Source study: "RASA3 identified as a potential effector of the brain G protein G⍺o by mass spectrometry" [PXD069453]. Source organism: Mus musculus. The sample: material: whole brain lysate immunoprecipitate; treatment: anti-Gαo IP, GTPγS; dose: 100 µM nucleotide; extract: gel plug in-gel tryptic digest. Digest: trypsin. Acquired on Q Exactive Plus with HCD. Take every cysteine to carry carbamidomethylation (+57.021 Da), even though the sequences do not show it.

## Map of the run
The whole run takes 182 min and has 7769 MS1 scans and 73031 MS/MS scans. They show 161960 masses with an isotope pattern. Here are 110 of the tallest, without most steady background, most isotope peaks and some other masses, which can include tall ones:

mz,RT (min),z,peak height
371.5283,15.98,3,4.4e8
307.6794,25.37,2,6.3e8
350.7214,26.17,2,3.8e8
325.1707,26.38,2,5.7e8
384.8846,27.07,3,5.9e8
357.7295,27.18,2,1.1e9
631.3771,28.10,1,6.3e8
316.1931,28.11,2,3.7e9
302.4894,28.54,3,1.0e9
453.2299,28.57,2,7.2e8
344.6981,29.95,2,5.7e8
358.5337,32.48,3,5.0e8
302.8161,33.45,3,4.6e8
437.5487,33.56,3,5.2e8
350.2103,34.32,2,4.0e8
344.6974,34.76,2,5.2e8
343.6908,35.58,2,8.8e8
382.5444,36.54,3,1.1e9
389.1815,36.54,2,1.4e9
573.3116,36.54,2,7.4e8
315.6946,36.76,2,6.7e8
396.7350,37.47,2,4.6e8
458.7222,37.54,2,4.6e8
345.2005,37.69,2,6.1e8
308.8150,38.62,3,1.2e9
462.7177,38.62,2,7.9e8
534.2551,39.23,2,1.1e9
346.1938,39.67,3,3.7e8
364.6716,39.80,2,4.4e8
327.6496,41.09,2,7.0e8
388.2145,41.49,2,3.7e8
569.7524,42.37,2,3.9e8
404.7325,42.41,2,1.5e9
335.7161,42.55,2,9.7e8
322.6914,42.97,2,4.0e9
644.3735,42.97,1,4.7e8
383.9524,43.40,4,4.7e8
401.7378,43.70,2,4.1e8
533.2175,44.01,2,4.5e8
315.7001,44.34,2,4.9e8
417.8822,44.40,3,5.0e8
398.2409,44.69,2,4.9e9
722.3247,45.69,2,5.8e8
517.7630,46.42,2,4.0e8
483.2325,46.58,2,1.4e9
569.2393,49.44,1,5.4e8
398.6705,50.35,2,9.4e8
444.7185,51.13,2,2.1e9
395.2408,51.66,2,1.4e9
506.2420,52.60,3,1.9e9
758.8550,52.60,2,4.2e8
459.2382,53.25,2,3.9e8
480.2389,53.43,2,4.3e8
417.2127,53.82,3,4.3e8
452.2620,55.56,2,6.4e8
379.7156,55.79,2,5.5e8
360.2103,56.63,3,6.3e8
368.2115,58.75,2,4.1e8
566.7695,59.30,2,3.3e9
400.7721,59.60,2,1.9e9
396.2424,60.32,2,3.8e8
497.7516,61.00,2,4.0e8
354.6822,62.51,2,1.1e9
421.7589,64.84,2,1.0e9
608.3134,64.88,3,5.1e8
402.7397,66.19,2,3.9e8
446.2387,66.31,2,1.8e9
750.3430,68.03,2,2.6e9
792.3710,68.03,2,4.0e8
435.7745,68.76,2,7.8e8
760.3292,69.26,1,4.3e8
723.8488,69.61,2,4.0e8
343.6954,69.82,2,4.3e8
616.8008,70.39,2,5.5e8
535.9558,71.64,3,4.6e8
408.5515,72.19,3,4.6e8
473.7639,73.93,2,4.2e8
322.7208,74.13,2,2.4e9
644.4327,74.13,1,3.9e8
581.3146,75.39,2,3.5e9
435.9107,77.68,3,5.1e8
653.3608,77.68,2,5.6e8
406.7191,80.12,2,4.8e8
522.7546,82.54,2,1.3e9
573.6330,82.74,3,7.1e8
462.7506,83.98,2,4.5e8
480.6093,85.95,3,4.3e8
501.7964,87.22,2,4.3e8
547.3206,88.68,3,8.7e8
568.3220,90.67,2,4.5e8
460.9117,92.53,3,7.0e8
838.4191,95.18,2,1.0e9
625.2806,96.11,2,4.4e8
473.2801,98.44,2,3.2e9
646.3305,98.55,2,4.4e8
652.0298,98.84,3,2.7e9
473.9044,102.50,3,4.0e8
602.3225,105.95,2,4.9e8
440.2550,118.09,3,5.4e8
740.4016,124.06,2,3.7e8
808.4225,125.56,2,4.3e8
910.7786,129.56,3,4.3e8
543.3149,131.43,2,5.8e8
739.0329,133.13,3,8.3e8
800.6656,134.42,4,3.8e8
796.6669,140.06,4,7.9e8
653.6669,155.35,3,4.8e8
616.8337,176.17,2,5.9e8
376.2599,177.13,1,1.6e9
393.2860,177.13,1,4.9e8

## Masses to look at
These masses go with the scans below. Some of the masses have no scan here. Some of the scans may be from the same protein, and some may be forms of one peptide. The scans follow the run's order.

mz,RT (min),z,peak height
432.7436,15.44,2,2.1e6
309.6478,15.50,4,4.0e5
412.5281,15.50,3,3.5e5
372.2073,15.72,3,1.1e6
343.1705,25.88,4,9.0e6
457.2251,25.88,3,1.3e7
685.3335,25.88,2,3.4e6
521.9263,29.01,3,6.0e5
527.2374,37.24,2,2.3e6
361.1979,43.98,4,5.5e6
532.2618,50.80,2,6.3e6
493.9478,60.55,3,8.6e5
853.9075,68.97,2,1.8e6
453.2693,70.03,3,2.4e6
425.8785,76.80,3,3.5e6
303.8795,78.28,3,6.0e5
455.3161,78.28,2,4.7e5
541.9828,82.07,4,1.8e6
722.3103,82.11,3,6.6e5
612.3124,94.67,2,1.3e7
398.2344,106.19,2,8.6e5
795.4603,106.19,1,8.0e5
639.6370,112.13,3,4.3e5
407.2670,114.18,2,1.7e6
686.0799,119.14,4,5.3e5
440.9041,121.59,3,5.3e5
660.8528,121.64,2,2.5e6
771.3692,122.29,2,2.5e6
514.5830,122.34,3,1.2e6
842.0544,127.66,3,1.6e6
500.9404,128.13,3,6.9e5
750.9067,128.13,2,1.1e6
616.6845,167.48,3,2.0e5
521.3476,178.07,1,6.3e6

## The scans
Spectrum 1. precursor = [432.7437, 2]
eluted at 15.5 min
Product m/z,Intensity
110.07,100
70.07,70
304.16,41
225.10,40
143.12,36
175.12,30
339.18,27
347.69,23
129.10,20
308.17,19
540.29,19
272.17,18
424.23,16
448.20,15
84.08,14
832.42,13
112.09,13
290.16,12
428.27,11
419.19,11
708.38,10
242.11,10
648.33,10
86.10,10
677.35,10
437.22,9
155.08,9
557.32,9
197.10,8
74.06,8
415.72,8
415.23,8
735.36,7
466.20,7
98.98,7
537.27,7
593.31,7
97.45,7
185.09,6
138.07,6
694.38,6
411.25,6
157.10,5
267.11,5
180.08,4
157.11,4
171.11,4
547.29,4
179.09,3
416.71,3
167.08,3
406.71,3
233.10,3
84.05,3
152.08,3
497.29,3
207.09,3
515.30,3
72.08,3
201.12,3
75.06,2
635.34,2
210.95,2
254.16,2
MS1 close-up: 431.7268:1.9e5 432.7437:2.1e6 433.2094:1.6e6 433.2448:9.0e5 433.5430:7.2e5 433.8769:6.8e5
Rank 1: GIHERPR
How sure: secure
Protein: Rho GTPase-activating protein 21 (Arhgap21, Q6DFV3)
Peak identities:
  70.07 imm. P
  84.05 imm. E-H2O
  86.10 imm. L/I
  110.07 imm. H
  112.09 imm. R-NH3
  143.12 a2
  157.11 y1-H2O
  171.11 b2
  175.12 y1
  254.16 y2-H2O
  267.11 internal HE
  272.17 y2
  290.16 b3-H2O
  308.17 b3
  339.18 y5-NH3^2
  347.69 y5^2
  411.25 y3-NH3
  424.23 precursor-NH3^2
  428.27 y3
  437.22 b4
  540.29 y4-NH3
  557.32 y4
  593.31 b5
  677.35 y5-NH3
  694.38 y5

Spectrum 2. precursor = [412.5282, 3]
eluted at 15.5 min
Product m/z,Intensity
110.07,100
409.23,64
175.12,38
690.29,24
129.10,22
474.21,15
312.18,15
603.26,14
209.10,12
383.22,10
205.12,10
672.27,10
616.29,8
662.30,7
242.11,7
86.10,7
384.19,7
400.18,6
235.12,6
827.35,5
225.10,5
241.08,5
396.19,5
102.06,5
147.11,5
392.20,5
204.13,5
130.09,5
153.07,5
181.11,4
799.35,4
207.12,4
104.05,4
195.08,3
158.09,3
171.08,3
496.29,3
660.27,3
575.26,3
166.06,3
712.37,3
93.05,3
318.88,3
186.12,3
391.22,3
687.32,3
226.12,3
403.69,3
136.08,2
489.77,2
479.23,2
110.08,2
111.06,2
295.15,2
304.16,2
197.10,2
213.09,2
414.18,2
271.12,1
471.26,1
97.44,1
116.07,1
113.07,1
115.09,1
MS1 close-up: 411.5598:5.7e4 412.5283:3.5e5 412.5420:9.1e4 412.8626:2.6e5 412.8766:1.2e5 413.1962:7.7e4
Rank 1: MRADESHPHR
How sure: secure
Protein: Myotubularin-related protein 5 (Sbf1, Q6ZPE2)
Peak identities:
  102.06 imm. E
  104.05 imm. M
  110.07 imm. H
  158.09 y1-NH3
  175.12 y1
  197.10 internal SH-CO
  205.12 y3^2
  207.12 internal HP-CO
  225.10 internal SH
  235.12 internal HP
  271.12 b2-NH3
  295.15 y2-NH3
  312.18 y2
  391.22 y3-H2O
  392.20 y3-NH3
  409.23 y3
  414.18 b7^2
  474.21 b4
  603.26 b5
  662.30 a6
  672.27 b6-H2O
  690.29 b6
  799.35 a7
  827.35 b7

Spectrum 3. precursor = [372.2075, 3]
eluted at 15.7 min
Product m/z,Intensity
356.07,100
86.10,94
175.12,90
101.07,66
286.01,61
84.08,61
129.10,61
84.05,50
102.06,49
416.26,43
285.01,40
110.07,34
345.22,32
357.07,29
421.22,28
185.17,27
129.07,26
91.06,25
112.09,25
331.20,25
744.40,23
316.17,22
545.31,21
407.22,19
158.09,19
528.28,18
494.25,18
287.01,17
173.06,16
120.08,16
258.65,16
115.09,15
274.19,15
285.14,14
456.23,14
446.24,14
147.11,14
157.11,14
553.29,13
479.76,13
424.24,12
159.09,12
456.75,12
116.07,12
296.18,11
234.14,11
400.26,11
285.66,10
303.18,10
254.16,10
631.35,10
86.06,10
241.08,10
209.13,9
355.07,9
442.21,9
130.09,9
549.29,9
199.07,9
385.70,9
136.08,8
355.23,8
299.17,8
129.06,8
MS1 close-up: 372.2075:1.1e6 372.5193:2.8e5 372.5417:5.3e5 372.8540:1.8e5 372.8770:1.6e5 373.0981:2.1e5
Rank 1: RRQEEAAVR
How sure: secure
Protein: Phostensin (Ppp1r18, Q8BQ30)
Peak identities:
  84.05 imm. E-H2O
  101.07 imm. Q
  102.06 imm. E
  112.09 imm. R-NH3
  157.11 b2^2
  158.09 y1-NH3
  175.12 y1
  274.19 y2
  285.66 b4^2
  296.18 b2-NH3
  345.22 y3
  385.70 b6^2
  416.26 y4
  421.22 b7^2
  424.24 b3-NH3
  479.76 y8^2
  545.31 y5
  553.29 b4-NH3

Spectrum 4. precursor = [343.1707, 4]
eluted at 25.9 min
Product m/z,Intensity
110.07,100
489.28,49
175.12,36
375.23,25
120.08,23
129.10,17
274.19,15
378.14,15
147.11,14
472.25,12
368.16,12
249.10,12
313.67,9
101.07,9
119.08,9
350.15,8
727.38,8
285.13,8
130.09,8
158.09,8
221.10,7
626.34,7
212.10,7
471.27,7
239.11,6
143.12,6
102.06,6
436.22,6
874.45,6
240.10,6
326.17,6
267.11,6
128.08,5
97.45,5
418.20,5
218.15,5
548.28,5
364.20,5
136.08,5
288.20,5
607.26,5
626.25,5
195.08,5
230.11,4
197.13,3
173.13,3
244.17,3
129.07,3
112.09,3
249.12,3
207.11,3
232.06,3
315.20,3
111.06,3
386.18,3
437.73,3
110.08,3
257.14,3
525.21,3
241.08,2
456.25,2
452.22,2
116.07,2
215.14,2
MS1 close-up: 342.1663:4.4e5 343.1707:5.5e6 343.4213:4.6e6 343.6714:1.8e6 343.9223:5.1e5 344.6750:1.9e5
Rank 1: TQEHFTHNTVR
How sure: secure
Protein: Protein phosphatase 3 catalytic subunit alpha (Ppp3ca, P63328)
Peak identities:
  101.07 imm. Q
  102.06 imm. E
  110.07 imm. H
  112.09 imm. R-NH3
  120.08 imm. F
  158.09 y1-NH3
  175.12 y1
  212.10 b2-H2O
  221.10 internal TH-H2O
  230.11 b2
  239.11 internal TH
  240.10 b4-NH3^2
  249.10 internal EH-H2O
  249.12 internal FT
  257.14 internal HF-CO
  267.11 internal EH
  274.19 y2
  285.13 internal HF
  313.67 y5^2
  364.20 y6^2
  375.23 y3
  386.18 internal HFT
  437.73 y7^2
  471.27 y4-H2O
  472.25 y4-NH3
  489.28 y4
  626.25 b5-NH3
  626.34 y5
  727.38 y6
  874.45 y7

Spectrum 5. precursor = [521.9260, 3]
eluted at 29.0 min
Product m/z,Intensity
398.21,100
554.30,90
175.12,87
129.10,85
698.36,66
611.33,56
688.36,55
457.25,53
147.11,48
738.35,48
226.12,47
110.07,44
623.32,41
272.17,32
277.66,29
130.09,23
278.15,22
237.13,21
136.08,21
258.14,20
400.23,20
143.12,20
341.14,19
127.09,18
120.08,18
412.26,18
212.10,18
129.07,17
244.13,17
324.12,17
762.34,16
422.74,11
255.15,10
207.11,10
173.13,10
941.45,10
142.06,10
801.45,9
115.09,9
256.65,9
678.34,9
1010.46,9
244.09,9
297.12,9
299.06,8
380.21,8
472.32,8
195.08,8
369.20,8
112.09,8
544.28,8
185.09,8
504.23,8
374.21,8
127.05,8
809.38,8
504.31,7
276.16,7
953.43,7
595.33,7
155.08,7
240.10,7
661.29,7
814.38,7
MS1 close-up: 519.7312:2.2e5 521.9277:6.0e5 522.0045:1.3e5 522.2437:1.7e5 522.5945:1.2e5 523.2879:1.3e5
Rank 1: RGPSPQDQSGPGGAPR
How sure: secure
Protein: Putative lipid scramblase CLPTM1 (Clptm1, Q8VBZ3)
Peak identities:
  112.09 imm. R-NH3
  127.09 internal GP-CO
  129.07 internal GA
  155.08 internal GP
  175.12 y1
  185.09 internal PS
  212.10 internal GPG
  226.12 internal PQ
  244.09 internal QD
  255.15 y2-NH3
  272.17 y2
  277.66 y6^2
  341.14 internal PQD
  380.21 b4-H2O
  398.21 b4
  400.23 y4
  457.25 y5
  554.30 y6
  595.33 a6
  611.33 y7
  623.32 b6
  698.36 y8
  738.35 b7
  809.38 y9-NH3
  941.45 y10
  953.43 b9
  1010.46 b10

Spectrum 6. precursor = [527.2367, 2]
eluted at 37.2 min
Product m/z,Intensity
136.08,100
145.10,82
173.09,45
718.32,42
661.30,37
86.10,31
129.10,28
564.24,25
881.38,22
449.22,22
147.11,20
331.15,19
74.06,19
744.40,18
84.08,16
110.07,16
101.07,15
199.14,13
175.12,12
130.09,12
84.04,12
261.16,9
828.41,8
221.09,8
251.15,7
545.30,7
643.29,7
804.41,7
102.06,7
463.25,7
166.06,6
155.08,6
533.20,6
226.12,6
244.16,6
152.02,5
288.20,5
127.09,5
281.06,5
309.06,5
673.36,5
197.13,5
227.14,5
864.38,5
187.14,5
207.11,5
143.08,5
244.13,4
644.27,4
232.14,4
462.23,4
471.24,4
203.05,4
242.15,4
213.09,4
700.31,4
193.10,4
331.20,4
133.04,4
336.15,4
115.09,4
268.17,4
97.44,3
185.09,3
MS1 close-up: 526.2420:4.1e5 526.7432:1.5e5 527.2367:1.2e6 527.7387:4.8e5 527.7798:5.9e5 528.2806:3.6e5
Rank 1: TAYGPN[+0.9840]GMNK
How sure: secure
Protein: T-complex protein 1 subunit theta (Cct8, P42932)
Peak identities:
  74.06 a1
  84.08 imm. K-NH3
  129.10 y1-H2O
  130.09 y1-NH3
  136.08 imm. Y
  145.10 a2
  147.11 y1
  155.08 b2-H2O
  173.09 b2
  185.09 internal PN[+0.9840]-CO
  193.10 internal YG-CO
  213.09 internal PN[+0.9840]
  221.09 internal YG
  244.13 y2-NH3
  261.16 y2
  331.15 y6^2
  336.15 b3
  449.22 y4
  564.24 y5
  661.30 y6
  718.32 y7
  881.38 y8

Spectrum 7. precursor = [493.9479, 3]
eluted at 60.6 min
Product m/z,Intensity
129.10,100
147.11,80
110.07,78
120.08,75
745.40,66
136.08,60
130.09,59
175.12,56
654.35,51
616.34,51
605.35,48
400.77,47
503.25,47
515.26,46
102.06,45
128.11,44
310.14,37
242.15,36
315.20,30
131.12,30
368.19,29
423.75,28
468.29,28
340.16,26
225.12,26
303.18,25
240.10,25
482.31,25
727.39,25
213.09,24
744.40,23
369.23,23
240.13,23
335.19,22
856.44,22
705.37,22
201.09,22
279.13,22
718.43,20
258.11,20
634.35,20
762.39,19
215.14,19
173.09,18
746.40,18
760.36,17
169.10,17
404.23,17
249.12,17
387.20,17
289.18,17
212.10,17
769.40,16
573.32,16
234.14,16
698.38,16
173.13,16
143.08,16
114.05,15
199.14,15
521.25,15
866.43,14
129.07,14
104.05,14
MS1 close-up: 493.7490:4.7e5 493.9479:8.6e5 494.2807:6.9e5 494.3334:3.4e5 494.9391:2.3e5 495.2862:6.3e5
Rank 1: RLPTHIQLADTSK
How sure: secure
Protein: Muscular LMNA-interacting protein (Mlip, Q5FW52)
Peak identities:
  110.07 imm. H
  129.10 y1-H2O
  130.09 y1-NH3
  147.11 y1
  175.12 b3-H2O^2
  234.14 y2
  303.18 b5^2
  335.19 y3
  423.75 b7^2
  468.29 b4
  521.25 y5
  573.32 b10^2
  605.35 b5
  634.35 y6
  718.43 b6
  744.40 y7-H2O
  762.39 y7

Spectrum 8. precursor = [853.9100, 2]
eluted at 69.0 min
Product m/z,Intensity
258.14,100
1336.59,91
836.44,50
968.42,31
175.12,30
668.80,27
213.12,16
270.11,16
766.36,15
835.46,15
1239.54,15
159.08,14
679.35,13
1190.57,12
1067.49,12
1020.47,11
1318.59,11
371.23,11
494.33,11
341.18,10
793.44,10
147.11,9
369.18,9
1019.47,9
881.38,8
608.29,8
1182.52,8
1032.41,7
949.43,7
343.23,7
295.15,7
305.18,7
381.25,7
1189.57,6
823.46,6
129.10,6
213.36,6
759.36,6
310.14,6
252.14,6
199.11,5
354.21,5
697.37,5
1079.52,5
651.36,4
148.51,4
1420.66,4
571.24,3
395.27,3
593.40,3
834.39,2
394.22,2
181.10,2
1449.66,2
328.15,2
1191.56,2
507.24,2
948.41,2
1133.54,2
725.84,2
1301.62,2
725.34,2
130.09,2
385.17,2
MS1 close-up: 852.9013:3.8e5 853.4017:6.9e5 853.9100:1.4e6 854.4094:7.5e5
Rank 1: TGVLPGDVSDSATSDSAK
How sure: secure
Protein: Rho GTPase-activating protein 21 (Arhgap21, Q6DFV3)
Peak identities:
  129.10 y1-H2O
  130.09 y1-NH3
  147.11 y1
  159.08 b2
  258.14 b3
  270.11 internal PGD
  305.18 y3
  343.23 a4
  369.18 internal PGDV
  371.23 b4
  507.24 y5
  571.24 internal PGDVSD
  608.29 y6
  668.80 y14^2
  725.34 y15^2
  725.84 y15^2 M+1
  766.36 y8
  881.38 y9
  968.42 y10
  1067.49 y11
  1182.52 y12
  1239.54 y13
  1318.59 y14-H2O
  1336.59 y14
  1449.66 y15

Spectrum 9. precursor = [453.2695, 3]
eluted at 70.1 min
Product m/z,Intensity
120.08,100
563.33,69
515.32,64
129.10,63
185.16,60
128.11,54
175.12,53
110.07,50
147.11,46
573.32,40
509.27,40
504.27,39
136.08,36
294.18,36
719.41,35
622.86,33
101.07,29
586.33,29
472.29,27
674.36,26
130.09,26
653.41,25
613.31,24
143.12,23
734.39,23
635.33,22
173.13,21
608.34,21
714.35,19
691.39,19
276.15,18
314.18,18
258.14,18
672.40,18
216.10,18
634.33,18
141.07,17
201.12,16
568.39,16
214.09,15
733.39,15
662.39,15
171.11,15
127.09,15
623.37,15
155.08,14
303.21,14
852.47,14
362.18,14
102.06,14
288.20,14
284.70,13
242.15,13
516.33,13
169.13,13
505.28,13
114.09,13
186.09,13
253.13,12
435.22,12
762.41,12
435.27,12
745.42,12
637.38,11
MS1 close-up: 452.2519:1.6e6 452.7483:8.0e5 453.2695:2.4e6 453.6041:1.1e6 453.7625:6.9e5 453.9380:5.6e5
Rank 1: LVGR[+14.0157]GVGPVSQFK
How sure: probable
Protein: Rho GTPase-activating protein 21 (Arhgap21, Q6DFV3)
Peak identities:
  101.07 imm. Q
  120.08 imm. F
  129.10 y1-H2O
  130.09 y1-NH3
  147.11 y1
  185.16 a2
  294.18 y2
  509.27 y4
  573.32 y11^2
  608.34 y5
  622.86 y12^2
  653.41 b7
  762.41 y7

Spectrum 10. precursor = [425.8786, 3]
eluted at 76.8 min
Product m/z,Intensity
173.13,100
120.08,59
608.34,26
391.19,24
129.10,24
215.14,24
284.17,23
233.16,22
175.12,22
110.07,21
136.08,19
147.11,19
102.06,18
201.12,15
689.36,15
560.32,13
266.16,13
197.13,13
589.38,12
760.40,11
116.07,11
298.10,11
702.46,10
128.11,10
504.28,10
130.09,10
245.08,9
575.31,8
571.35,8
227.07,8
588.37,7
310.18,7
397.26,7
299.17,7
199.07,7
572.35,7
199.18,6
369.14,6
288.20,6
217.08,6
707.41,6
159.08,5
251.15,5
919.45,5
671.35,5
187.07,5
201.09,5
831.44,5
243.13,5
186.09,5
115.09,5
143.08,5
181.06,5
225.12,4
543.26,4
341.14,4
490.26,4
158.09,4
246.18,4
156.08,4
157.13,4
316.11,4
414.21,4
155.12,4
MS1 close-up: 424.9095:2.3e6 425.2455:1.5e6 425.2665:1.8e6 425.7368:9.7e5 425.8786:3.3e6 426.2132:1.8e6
Rank 1: SLEDAAEYIHK
How sure: secure
Protein: Ankycorbin (Rai14, Q9EP71)
Peak identities:
  102.06 imm. E
  110.07 imm. H
  129.10 y1-H2O
  130.09 y1-NH3
  136.08 imm. Y
  147.11 y1
  173.13 a2
  201.12 b2
  266.16 y2-H2O
  284.17 y2
  298.10 internal EDA-H2O
  316.11 internal EDA
  397.26 y3
  414.21 internal YIH
  543.26 internal EYIH
  560.32 y4
  671.35 y5-H2O
  689.36 y5
  760.40 y6
  831.44 y7

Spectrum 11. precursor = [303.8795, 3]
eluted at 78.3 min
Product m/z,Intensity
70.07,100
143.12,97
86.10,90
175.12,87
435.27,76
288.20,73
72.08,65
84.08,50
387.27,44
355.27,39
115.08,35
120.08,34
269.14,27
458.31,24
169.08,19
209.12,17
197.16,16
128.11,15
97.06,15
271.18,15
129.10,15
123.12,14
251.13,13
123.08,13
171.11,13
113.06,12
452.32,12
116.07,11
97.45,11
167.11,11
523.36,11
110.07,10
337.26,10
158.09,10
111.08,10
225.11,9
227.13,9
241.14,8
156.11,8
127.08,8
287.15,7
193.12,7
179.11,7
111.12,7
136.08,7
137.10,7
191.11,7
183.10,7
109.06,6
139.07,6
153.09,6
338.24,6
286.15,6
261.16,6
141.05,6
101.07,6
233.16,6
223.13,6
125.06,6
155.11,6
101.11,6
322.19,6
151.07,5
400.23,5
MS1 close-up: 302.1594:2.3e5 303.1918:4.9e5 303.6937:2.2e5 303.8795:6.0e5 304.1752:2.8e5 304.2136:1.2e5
Rank 1: KLLPAVLR
How sure: secure
Protein: Myotubularin-related protein 5 (Sbf1, Q6ZPE2)
Peak identities:
  70.07 imm. P
  72.08 imm. V
  84.08 imm. K-NH3
  86.10 imm. L/I
  101.11 a1
  143.12 internal AV-CO
  158.09 y1-NH3
  171.11 internal AV
  175.12 y1
  271.18 y2-NH3
  288.20 y2
  337.26 b3-H2O
  338.24 b3-NH3
  355.27 b3
  387.27 y3
  452.32 b4
  458.31 y4
  523.36 b5

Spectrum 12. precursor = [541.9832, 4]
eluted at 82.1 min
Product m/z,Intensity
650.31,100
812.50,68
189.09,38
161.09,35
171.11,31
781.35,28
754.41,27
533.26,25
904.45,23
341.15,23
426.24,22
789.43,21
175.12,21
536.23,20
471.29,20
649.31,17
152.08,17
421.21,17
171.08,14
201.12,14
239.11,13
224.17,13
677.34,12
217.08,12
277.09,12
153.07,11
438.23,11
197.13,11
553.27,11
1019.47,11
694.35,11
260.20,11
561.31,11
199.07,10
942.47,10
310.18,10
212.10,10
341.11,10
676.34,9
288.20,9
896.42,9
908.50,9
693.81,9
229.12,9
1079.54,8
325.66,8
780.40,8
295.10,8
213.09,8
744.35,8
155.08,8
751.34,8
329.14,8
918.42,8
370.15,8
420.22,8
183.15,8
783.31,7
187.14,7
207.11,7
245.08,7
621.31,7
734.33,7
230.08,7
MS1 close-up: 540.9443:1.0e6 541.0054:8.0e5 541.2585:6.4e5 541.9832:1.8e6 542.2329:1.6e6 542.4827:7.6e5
Rank 1: TSEDNMTHMVTHMPDQYK
How sure: secure
Protein: Rho GTPase-activating protein 21 (Arhgap21, Q6DFV3)
Peak identities:
  161.09 a2
  171.08 b2-H2O
  189.09 b2
  310.18 y2
  325.66 y5^2
  341.15 internal PDQ
  370.15 internal MTH
  420.22 y3-H2O
  421.21 y3-NH3
  438.23 y3
  536.23 y4-NH3
  553.27 y4
  650.31 y5
  693.81 y11^2
  744.35 y12^2
  781.35 y6
  918.42 y7
  1019.47 y8

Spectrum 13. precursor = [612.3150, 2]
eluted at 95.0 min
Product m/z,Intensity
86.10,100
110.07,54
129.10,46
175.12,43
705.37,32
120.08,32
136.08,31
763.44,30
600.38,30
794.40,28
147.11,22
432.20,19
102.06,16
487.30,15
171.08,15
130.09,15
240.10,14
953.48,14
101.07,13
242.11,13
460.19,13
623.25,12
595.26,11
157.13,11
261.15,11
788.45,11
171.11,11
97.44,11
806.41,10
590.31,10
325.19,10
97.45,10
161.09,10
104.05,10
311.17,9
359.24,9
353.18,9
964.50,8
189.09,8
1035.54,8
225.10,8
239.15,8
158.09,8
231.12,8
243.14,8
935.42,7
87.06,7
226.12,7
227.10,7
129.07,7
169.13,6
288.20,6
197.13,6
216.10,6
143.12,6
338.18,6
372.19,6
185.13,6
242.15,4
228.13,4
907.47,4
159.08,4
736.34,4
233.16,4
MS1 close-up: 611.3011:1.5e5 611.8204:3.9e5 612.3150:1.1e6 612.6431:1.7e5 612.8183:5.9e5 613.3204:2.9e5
Rank 1: TSAGLGFSLEGGK
How sure: secure
Protein: Pro-interleukin-16 (Il16, O54824)
Peak identities:
  86.10 imm. L/I
  102.06 imm. E
  120.08 imm. F
  129.10 y1-H2O
  130.09 y1-NH3
  147.11 y1
  161.09 a2
  171.08 b2-H2O
  189.09 b2
  216.10 internal SAG
  228.13 internal GLG
  242.11 b3-H2O
  242.15 internal AGL
  243.14 y3-H2O
  261.15 y3
  372.19 y4-H2O
  590.31 y6
  794.40 y8
  964.50 y10
  1035.54 y11

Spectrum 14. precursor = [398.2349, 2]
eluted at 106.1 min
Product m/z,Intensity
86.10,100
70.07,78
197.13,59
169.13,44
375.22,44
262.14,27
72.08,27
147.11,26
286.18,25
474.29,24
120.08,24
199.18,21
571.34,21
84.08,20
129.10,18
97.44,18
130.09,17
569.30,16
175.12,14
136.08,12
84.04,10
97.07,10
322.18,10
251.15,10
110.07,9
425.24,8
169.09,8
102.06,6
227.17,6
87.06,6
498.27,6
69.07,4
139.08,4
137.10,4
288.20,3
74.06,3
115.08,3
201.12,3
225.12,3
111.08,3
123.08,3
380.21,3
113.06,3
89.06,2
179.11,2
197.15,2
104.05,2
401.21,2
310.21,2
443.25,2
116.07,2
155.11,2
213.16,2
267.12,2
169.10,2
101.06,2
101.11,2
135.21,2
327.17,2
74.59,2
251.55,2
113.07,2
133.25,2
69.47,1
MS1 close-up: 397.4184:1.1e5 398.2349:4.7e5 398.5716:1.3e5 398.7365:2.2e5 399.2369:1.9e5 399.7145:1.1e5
Rank 1: [-17.0265]-QLPVLDK
How sure: secure
Protein: Microtubule-associated protein 1 light chain 3 alpha (Map1lc3a, Q91VR7) (or a close relative)
Peak identities:
  70.07 imm. P
  72.08 imm. V
  84.04 a1
  84.08 imm. K-NH3
  86.10 imm. L/I
  101.11 imm. K
  129.10 y1-H2O
  130.09 y1-NH3
  147.11 y1
  197.13 a2
  213.16 internal VL
  225.12 b2
  262.14 y2
  286.18 y5^2
  310.21 internal LPV
  322.18 b3
  375.22 y3
  425.24 internal PVLD
  474.29 y4
  571.34 y5

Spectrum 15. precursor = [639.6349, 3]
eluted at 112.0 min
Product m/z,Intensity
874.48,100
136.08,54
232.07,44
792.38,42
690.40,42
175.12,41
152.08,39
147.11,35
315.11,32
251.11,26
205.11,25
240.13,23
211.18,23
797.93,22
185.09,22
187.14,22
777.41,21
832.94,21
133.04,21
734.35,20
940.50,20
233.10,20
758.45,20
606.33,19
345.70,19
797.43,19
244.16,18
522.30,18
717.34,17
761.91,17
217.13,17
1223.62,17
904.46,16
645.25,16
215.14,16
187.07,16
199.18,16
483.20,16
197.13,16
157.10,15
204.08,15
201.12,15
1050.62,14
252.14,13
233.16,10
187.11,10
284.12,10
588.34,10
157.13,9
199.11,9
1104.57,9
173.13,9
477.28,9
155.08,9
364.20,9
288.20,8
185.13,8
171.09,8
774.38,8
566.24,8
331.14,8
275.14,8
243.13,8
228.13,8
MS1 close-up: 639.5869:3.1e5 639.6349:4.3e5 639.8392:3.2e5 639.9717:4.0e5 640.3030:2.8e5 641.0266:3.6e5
Rank 1: ACVPGCPATEPSPASFLR
How sure: secure
Protein: Myotubularin-related protein 5 (Sbf1, Q6ZPE2)
Peak identities:
  133.04 imm. C(cam)
  175.12 y1
  204.08 a2
  232.07 b2
  288.20 y2
  315.11 internal PGC
  331.14 b3
  345.70 y6^2
  483.20 internal PGCPA
  522.30 y4
  645.25 b6
  690.40 y6
  874.48 y8
  1104.57 y10

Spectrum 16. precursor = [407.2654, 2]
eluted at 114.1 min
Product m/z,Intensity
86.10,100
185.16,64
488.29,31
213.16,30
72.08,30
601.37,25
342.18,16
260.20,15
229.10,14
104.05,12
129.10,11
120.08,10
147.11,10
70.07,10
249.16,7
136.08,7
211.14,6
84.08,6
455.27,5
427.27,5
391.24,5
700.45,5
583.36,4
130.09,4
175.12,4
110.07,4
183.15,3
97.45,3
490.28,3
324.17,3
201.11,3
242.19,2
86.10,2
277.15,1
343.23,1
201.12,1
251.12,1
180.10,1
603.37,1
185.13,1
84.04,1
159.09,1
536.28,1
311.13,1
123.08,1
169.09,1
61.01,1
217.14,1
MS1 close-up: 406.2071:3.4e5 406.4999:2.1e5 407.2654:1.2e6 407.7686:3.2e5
Rank 1: LVLPMIK
How sure: probable
Protein: Importin-5 (Ipo5, Q8BKC5)
Peak identities:
  70.07 imm. P
  72.08 imm. V
  84.08 imm. K-NH3
  86.10 imm. L/I
  104.05 imm. M
  129.10 y1-H2O
  130.09 y1-NH3
  147.11 y1
  183.15 internal LP-CO
  185.16 a2
  201.11 internal PM-CO
  211.14 internal LP
  213.16 b2
  229.10 internal PM
  242.19 y2-H2O
  260.20 y2
  342.18 internal LPM
  391.24 y3
  455.27 internal LPMI
  488.29 y4
  601.37 y5
  700.45 y6

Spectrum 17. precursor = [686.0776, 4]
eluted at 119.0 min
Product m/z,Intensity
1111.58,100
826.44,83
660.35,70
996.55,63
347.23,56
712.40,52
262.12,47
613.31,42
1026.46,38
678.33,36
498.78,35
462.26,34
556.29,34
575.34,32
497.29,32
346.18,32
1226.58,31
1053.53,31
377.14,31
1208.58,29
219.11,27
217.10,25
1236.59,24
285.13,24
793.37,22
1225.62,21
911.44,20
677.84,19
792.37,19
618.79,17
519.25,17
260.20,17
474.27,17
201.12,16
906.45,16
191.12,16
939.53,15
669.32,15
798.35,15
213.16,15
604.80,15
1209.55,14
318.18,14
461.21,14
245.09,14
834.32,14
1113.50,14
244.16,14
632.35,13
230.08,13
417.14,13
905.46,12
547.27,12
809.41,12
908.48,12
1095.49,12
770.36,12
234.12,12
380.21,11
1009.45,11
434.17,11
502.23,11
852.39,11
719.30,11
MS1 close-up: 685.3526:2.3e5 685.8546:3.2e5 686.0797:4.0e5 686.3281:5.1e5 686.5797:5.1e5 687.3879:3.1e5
Rank 1: HFIVYPPESAIQFSYKDEEN[+0.9840]GNR
How sure: probable
Protein: Rho GTPase-activating protein 21 (Arhgap21, Q6DFV3)
Peak identities:
  285.13 b2
  346.18 y3
  380.21 b3-H2O
  461.21 y4
  497.29 b4
  632.35 a5
  660.35 b5
  719.30 y6
  834.32 y7

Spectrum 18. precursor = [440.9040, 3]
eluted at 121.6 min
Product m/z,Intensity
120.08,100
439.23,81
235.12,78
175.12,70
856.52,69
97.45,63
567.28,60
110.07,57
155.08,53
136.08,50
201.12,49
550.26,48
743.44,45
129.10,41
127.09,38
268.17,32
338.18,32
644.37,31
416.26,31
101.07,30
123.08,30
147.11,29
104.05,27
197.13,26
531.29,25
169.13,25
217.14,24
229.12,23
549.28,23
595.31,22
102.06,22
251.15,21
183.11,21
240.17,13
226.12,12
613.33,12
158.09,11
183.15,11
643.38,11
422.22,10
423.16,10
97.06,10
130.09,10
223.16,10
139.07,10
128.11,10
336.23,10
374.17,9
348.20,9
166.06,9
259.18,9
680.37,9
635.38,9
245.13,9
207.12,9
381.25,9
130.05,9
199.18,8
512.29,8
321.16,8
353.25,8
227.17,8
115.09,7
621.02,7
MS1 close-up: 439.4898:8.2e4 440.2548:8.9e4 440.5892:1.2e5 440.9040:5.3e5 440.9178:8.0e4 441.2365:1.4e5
Rank 1: GPILMELQTYR
How sure: secure
Protein: Pyruvate dehydrogenase E1 component subunit alpha, somatic form, mitochondrial (Pdha1, P35486)
Peak identities:
  101.07 imm. Q
  102.06 imm. E
  104.05 imm. M
  127.09 a2
  136.08 imm. Y
  155.08 b2
  158.09 y1-NH3
  175.12 y1
  240.17 a3
  268.17 b3
  321.16 y2-NH3
  338.18 y2
  353.25 a4
  374.17 internal LME
  381.25 b4
  439.23 y3
  512.29 b5
  549.28 y4-H2O
  550.26 y4-NH3
  567.28 y4
  680.37 y5

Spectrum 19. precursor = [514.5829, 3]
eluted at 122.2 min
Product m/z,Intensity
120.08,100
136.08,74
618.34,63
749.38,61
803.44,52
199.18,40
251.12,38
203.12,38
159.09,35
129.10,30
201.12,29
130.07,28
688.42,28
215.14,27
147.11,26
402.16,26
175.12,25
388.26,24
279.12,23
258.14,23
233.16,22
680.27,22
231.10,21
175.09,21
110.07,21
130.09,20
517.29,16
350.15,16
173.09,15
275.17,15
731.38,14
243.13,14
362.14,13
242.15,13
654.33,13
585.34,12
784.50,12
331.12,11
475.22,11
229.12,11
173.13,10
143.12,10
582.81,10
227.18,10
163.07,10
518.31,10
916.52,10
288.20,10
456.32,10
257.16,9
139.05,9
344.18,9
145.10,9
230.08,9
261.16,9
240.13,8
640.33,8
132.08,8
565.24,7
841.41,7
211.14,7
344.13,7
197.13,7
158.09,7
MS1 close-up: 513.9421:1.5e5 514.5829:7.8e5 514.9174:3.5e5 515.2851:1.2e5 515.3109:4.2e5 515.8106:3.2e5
Rank 1: FMATNDLMTELQK
How sure: secure
Protein: Cullin-associated NEDD8-dissociated protein 1 (Cand1, Q6ZQ38)
Peak identities:
  120.08 imm. F
  129.10 y1-H2O
  130.09 y1-NH3
  147.11 y1
  251.12 a2
  257.16 y2-H2O
  258.14 y2-NH3
  275.17 y2
  279.12 b2
  331.12 internal TND
  344.13 internal MTE-H2O
  344.18 internal TEL
  350.15 b3
  362.14 internal MTE
  388.26 y3
  402.16 internal ATND
  475.22 internal LMTE
  517.29 y4
  565.24 b5
  618.34 y5
  680.27 b6
  731.38 y6-H2O
  749.38 y6

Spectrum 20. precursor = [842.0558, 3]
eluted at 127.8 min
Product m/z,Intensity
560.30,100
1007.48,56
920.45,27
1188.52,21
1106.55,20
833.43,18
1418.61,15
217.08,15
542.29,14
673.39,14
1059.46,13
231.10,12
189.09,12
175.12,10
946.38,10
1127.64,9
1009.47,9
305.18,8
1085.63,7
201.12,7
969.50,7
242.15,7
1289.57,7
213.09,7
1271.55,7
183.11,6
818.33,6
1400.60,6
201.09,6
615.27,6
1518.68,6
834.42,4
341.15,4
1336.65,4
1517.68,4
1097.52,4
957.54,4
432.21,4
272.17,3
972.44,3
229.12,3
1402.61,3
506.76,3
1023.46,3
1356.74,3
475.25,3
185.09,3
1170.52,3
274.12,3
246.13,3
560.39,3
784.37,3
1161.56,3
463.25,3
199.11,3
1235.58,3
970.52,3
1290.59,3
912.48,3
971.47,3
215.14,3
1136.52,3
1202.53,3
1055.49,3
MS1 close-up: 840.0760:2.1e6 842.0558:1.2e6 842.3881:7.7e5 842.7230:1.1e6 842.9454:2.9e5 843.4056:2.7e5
Rank 1: SESTFEHQLETEVSSCLPGTSAK
How sure: secure
Protein: Rho GTPase-activating protein 21 (Arhgap21, Q6DFV3)
Peak identities:
  189.09 a2
  201.12 y2-NH3
  213.09 internal ET-H2O
  217.08 b2
  229.12 internal EV
  231.10 internal ET
  242.15 internal QL
  246.13 internal CL-CO
  274.12 internal CL
  305.18 y3
  463.25 y5
  542.29 y6-H2O
  560.30 y6
  673.39 y7
  818.33 b7
  833.43 y8
  920.45 y9
  946.38 b8
  1007.48 y10
  1059.46 b9
  1106.55 y11
  1170.52 b10-H2O
  1188.52 b10
  1235.58 y12
  1271.55 b11-H2O
  1289.57 b11
  1336.65 y13
  1400.60 b12-H2O
  1418.61 b12
  1517.68 b13
  1518.68 b13 M+1

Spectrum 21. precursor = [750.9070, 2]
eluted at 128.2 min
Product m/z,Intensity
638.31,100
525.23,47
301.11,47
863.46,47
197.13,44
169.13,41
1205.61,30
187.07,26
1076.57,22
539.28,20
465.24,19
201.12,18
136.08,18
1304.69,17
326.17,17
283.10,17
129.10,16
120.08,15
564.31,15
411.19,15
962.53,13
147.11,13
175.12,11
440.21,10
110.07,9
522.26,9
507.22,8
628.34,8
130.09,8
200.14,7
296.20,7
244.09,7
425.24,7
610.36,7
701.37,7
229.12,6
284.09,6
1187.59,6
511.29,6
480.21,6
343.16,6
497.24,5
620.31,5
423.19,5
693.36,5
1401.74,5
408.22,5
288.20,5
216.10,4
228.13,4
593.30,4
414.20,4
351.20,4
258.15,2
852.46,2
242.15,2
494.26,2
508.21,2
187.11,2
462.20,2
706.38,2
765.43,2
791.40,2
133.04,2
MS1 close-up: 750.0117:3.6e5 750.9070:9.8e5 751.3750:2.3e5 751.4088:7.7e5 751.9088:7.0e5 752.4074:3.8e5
Rank 1: VPVENVLGEVGGGFK
How sure: secure
Protein: Complex I assembly factor ACAD9, mitochondrial (Acad9, Q8JZN5)
Peak identities:
  120.08 imm. F
  129.10 y1-H2O
  130.09 y1-NH3
  147.11 y1
  169.13 a2
  187.07 internal GE
  197.13 b2
  201.12 internal VE-CO
  216.10 internal EN-CO
  229.12 internal VE
  244.09 internal EN
  296.20 b3
  326.17 internal PVE
  343.16 internal VEN
  351.20 y3
  408.22 y4
  425.24 b4
  440.21 internal PVEN
  465.24 y5
  511.29 a5
  522.26 b5-NH3
  539.28 b5
  564.31 y6
  693.36 y7
  701.37 y14^2
  863.46 y9
  962.53 y10
  1076.57 y11
  1187.59 y12-H2O
  1205.61 y12
  1304.69 y13
  1401.74 y14

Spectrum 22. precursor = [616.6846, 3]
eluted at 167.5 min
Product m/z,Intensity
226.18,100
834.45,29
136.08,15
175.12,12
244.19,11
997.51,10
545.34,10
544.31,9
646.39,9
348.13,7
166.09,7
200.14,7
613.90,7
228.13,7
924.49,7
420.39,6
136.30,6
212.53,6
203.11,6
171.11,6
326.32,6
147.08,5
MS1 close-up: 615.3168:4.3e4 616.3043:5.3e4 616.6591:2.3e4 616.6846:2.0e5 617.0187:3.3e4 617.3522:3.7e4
Rank 1: VANILINLYGMTAVLSR
How sure: probable
Protein: Complex I assembly factor ACAD9, mitochondrial (Acad9, Q8JZN5)
Peak identities:
  136.08 imm. Y
  171.11 b2
  175.12 y1
  545.34 y5
  646.39 y6
  834.45 y8
  997.51 y9

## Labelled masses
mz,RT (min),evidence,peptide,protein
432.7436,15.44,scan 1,GIHERPR,Arhgap21
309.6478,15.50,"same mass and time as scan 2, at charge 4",MRADESHPHR,Sbf1
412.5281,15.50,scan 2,MRADESHPHR,Sbf1
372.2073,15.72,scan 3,RRQEEAAVR,Ppp1r18
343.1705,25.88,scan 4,TQEHFTHNTVR,Ppp3ca
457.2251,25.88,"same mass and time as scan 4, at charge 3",TQEHFTHNTVR,Ppp3ca
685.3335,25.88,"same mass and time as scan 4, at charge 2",TQEHFTHNTVR,Ppp3ca
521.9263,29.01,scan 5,RGPSPQDQSGPGGAPR,Clptm1
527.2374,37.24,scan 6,TAYGPN[+0.9840]GMNK,Cct8
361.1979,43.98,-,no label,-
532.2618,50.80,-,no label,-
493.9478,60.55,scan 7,RLPTHIQLADTSK,Mlip
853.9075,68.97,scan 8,TGVLPGDVSDSATSDSAK,Arhgap21
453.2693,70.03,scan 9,LVGR[+14.0157]GVGPVSQFK,Arhgap21
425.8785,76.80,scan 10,SLEDAAEYIHK,Rai14
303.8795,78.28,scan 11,KLLPAVLR,Sbf1
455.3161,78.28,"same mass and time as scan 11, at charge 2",KLLPAVLR,Sbf1
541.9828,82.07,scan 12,TSEDNMTHMVTHMPDQYK,Arhgap21
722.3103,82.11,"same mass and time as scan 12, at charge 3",TSEDNMTHMVTHMPDQYK,Arhgap21
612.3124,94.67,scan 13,TSAGLGFSLEGGK,Il16
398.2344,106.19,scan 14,[-17.0265]-QLPVLDK,Map1lc3a (or a close relative)
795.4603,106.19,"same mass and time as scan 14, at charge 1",[-17.0265]-QLPVLDK,Map1lc3a (or a close relative)
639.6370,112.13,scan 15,ACVPGCPATEPSPASFLR,Sbf1
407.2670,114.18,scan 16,LVLPMIK,Ipo5
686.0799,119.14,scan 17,HFIVYPPESAIQFSYKDEEN[+0.9840]GNR,Arhgap21
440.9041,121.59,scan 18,GPILMELQTYR,Pdha1
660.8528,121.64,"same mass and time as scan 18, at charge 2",GPILMELQTYR,Pdha1
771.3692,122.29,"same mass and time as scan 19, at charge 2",FMATNDLMTELQK,Cand1
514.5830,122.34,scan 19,FMATNDLMTELQK,Cand1
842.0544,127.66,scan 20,SESTFEHQLETEVSSCLPGTSAK,Arhgap21
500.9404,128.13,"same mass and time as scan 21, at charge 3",VPVENVLGEVGGGFK,Acad9
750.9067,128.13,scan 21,VPVENVLGEVGGGFK,Acad9
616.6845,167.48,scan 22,VANILINLYGMTAVLSR,Acad9
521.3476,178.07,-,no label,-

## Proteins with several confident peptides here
- Scans 1, 8, 9, 12, 17 and 20: 6 peptides of Rho GTPase-activating protein 21 (Arhgap21, Q6DFV3). These scans cover residues 72-94, 534-540, 566-578, 663-685, 1303-1320 and 1369-1386 of its 1945 residues.
- Scans 2, 11 and 15: 3 peptides of Myotubularin-related protein 5 (Sbf1, Q6ZPE2). These scans cover residues 453-462, 583-590 and 1369-1386 of its 1867 residues.
- Scans 21 and 22: 2 peptides of Complex I assembly factor ACAD9, mitochondrial (Acad9, Q8JZN5). These scans cover residues 284-298 and 537-553 of its 625 residues.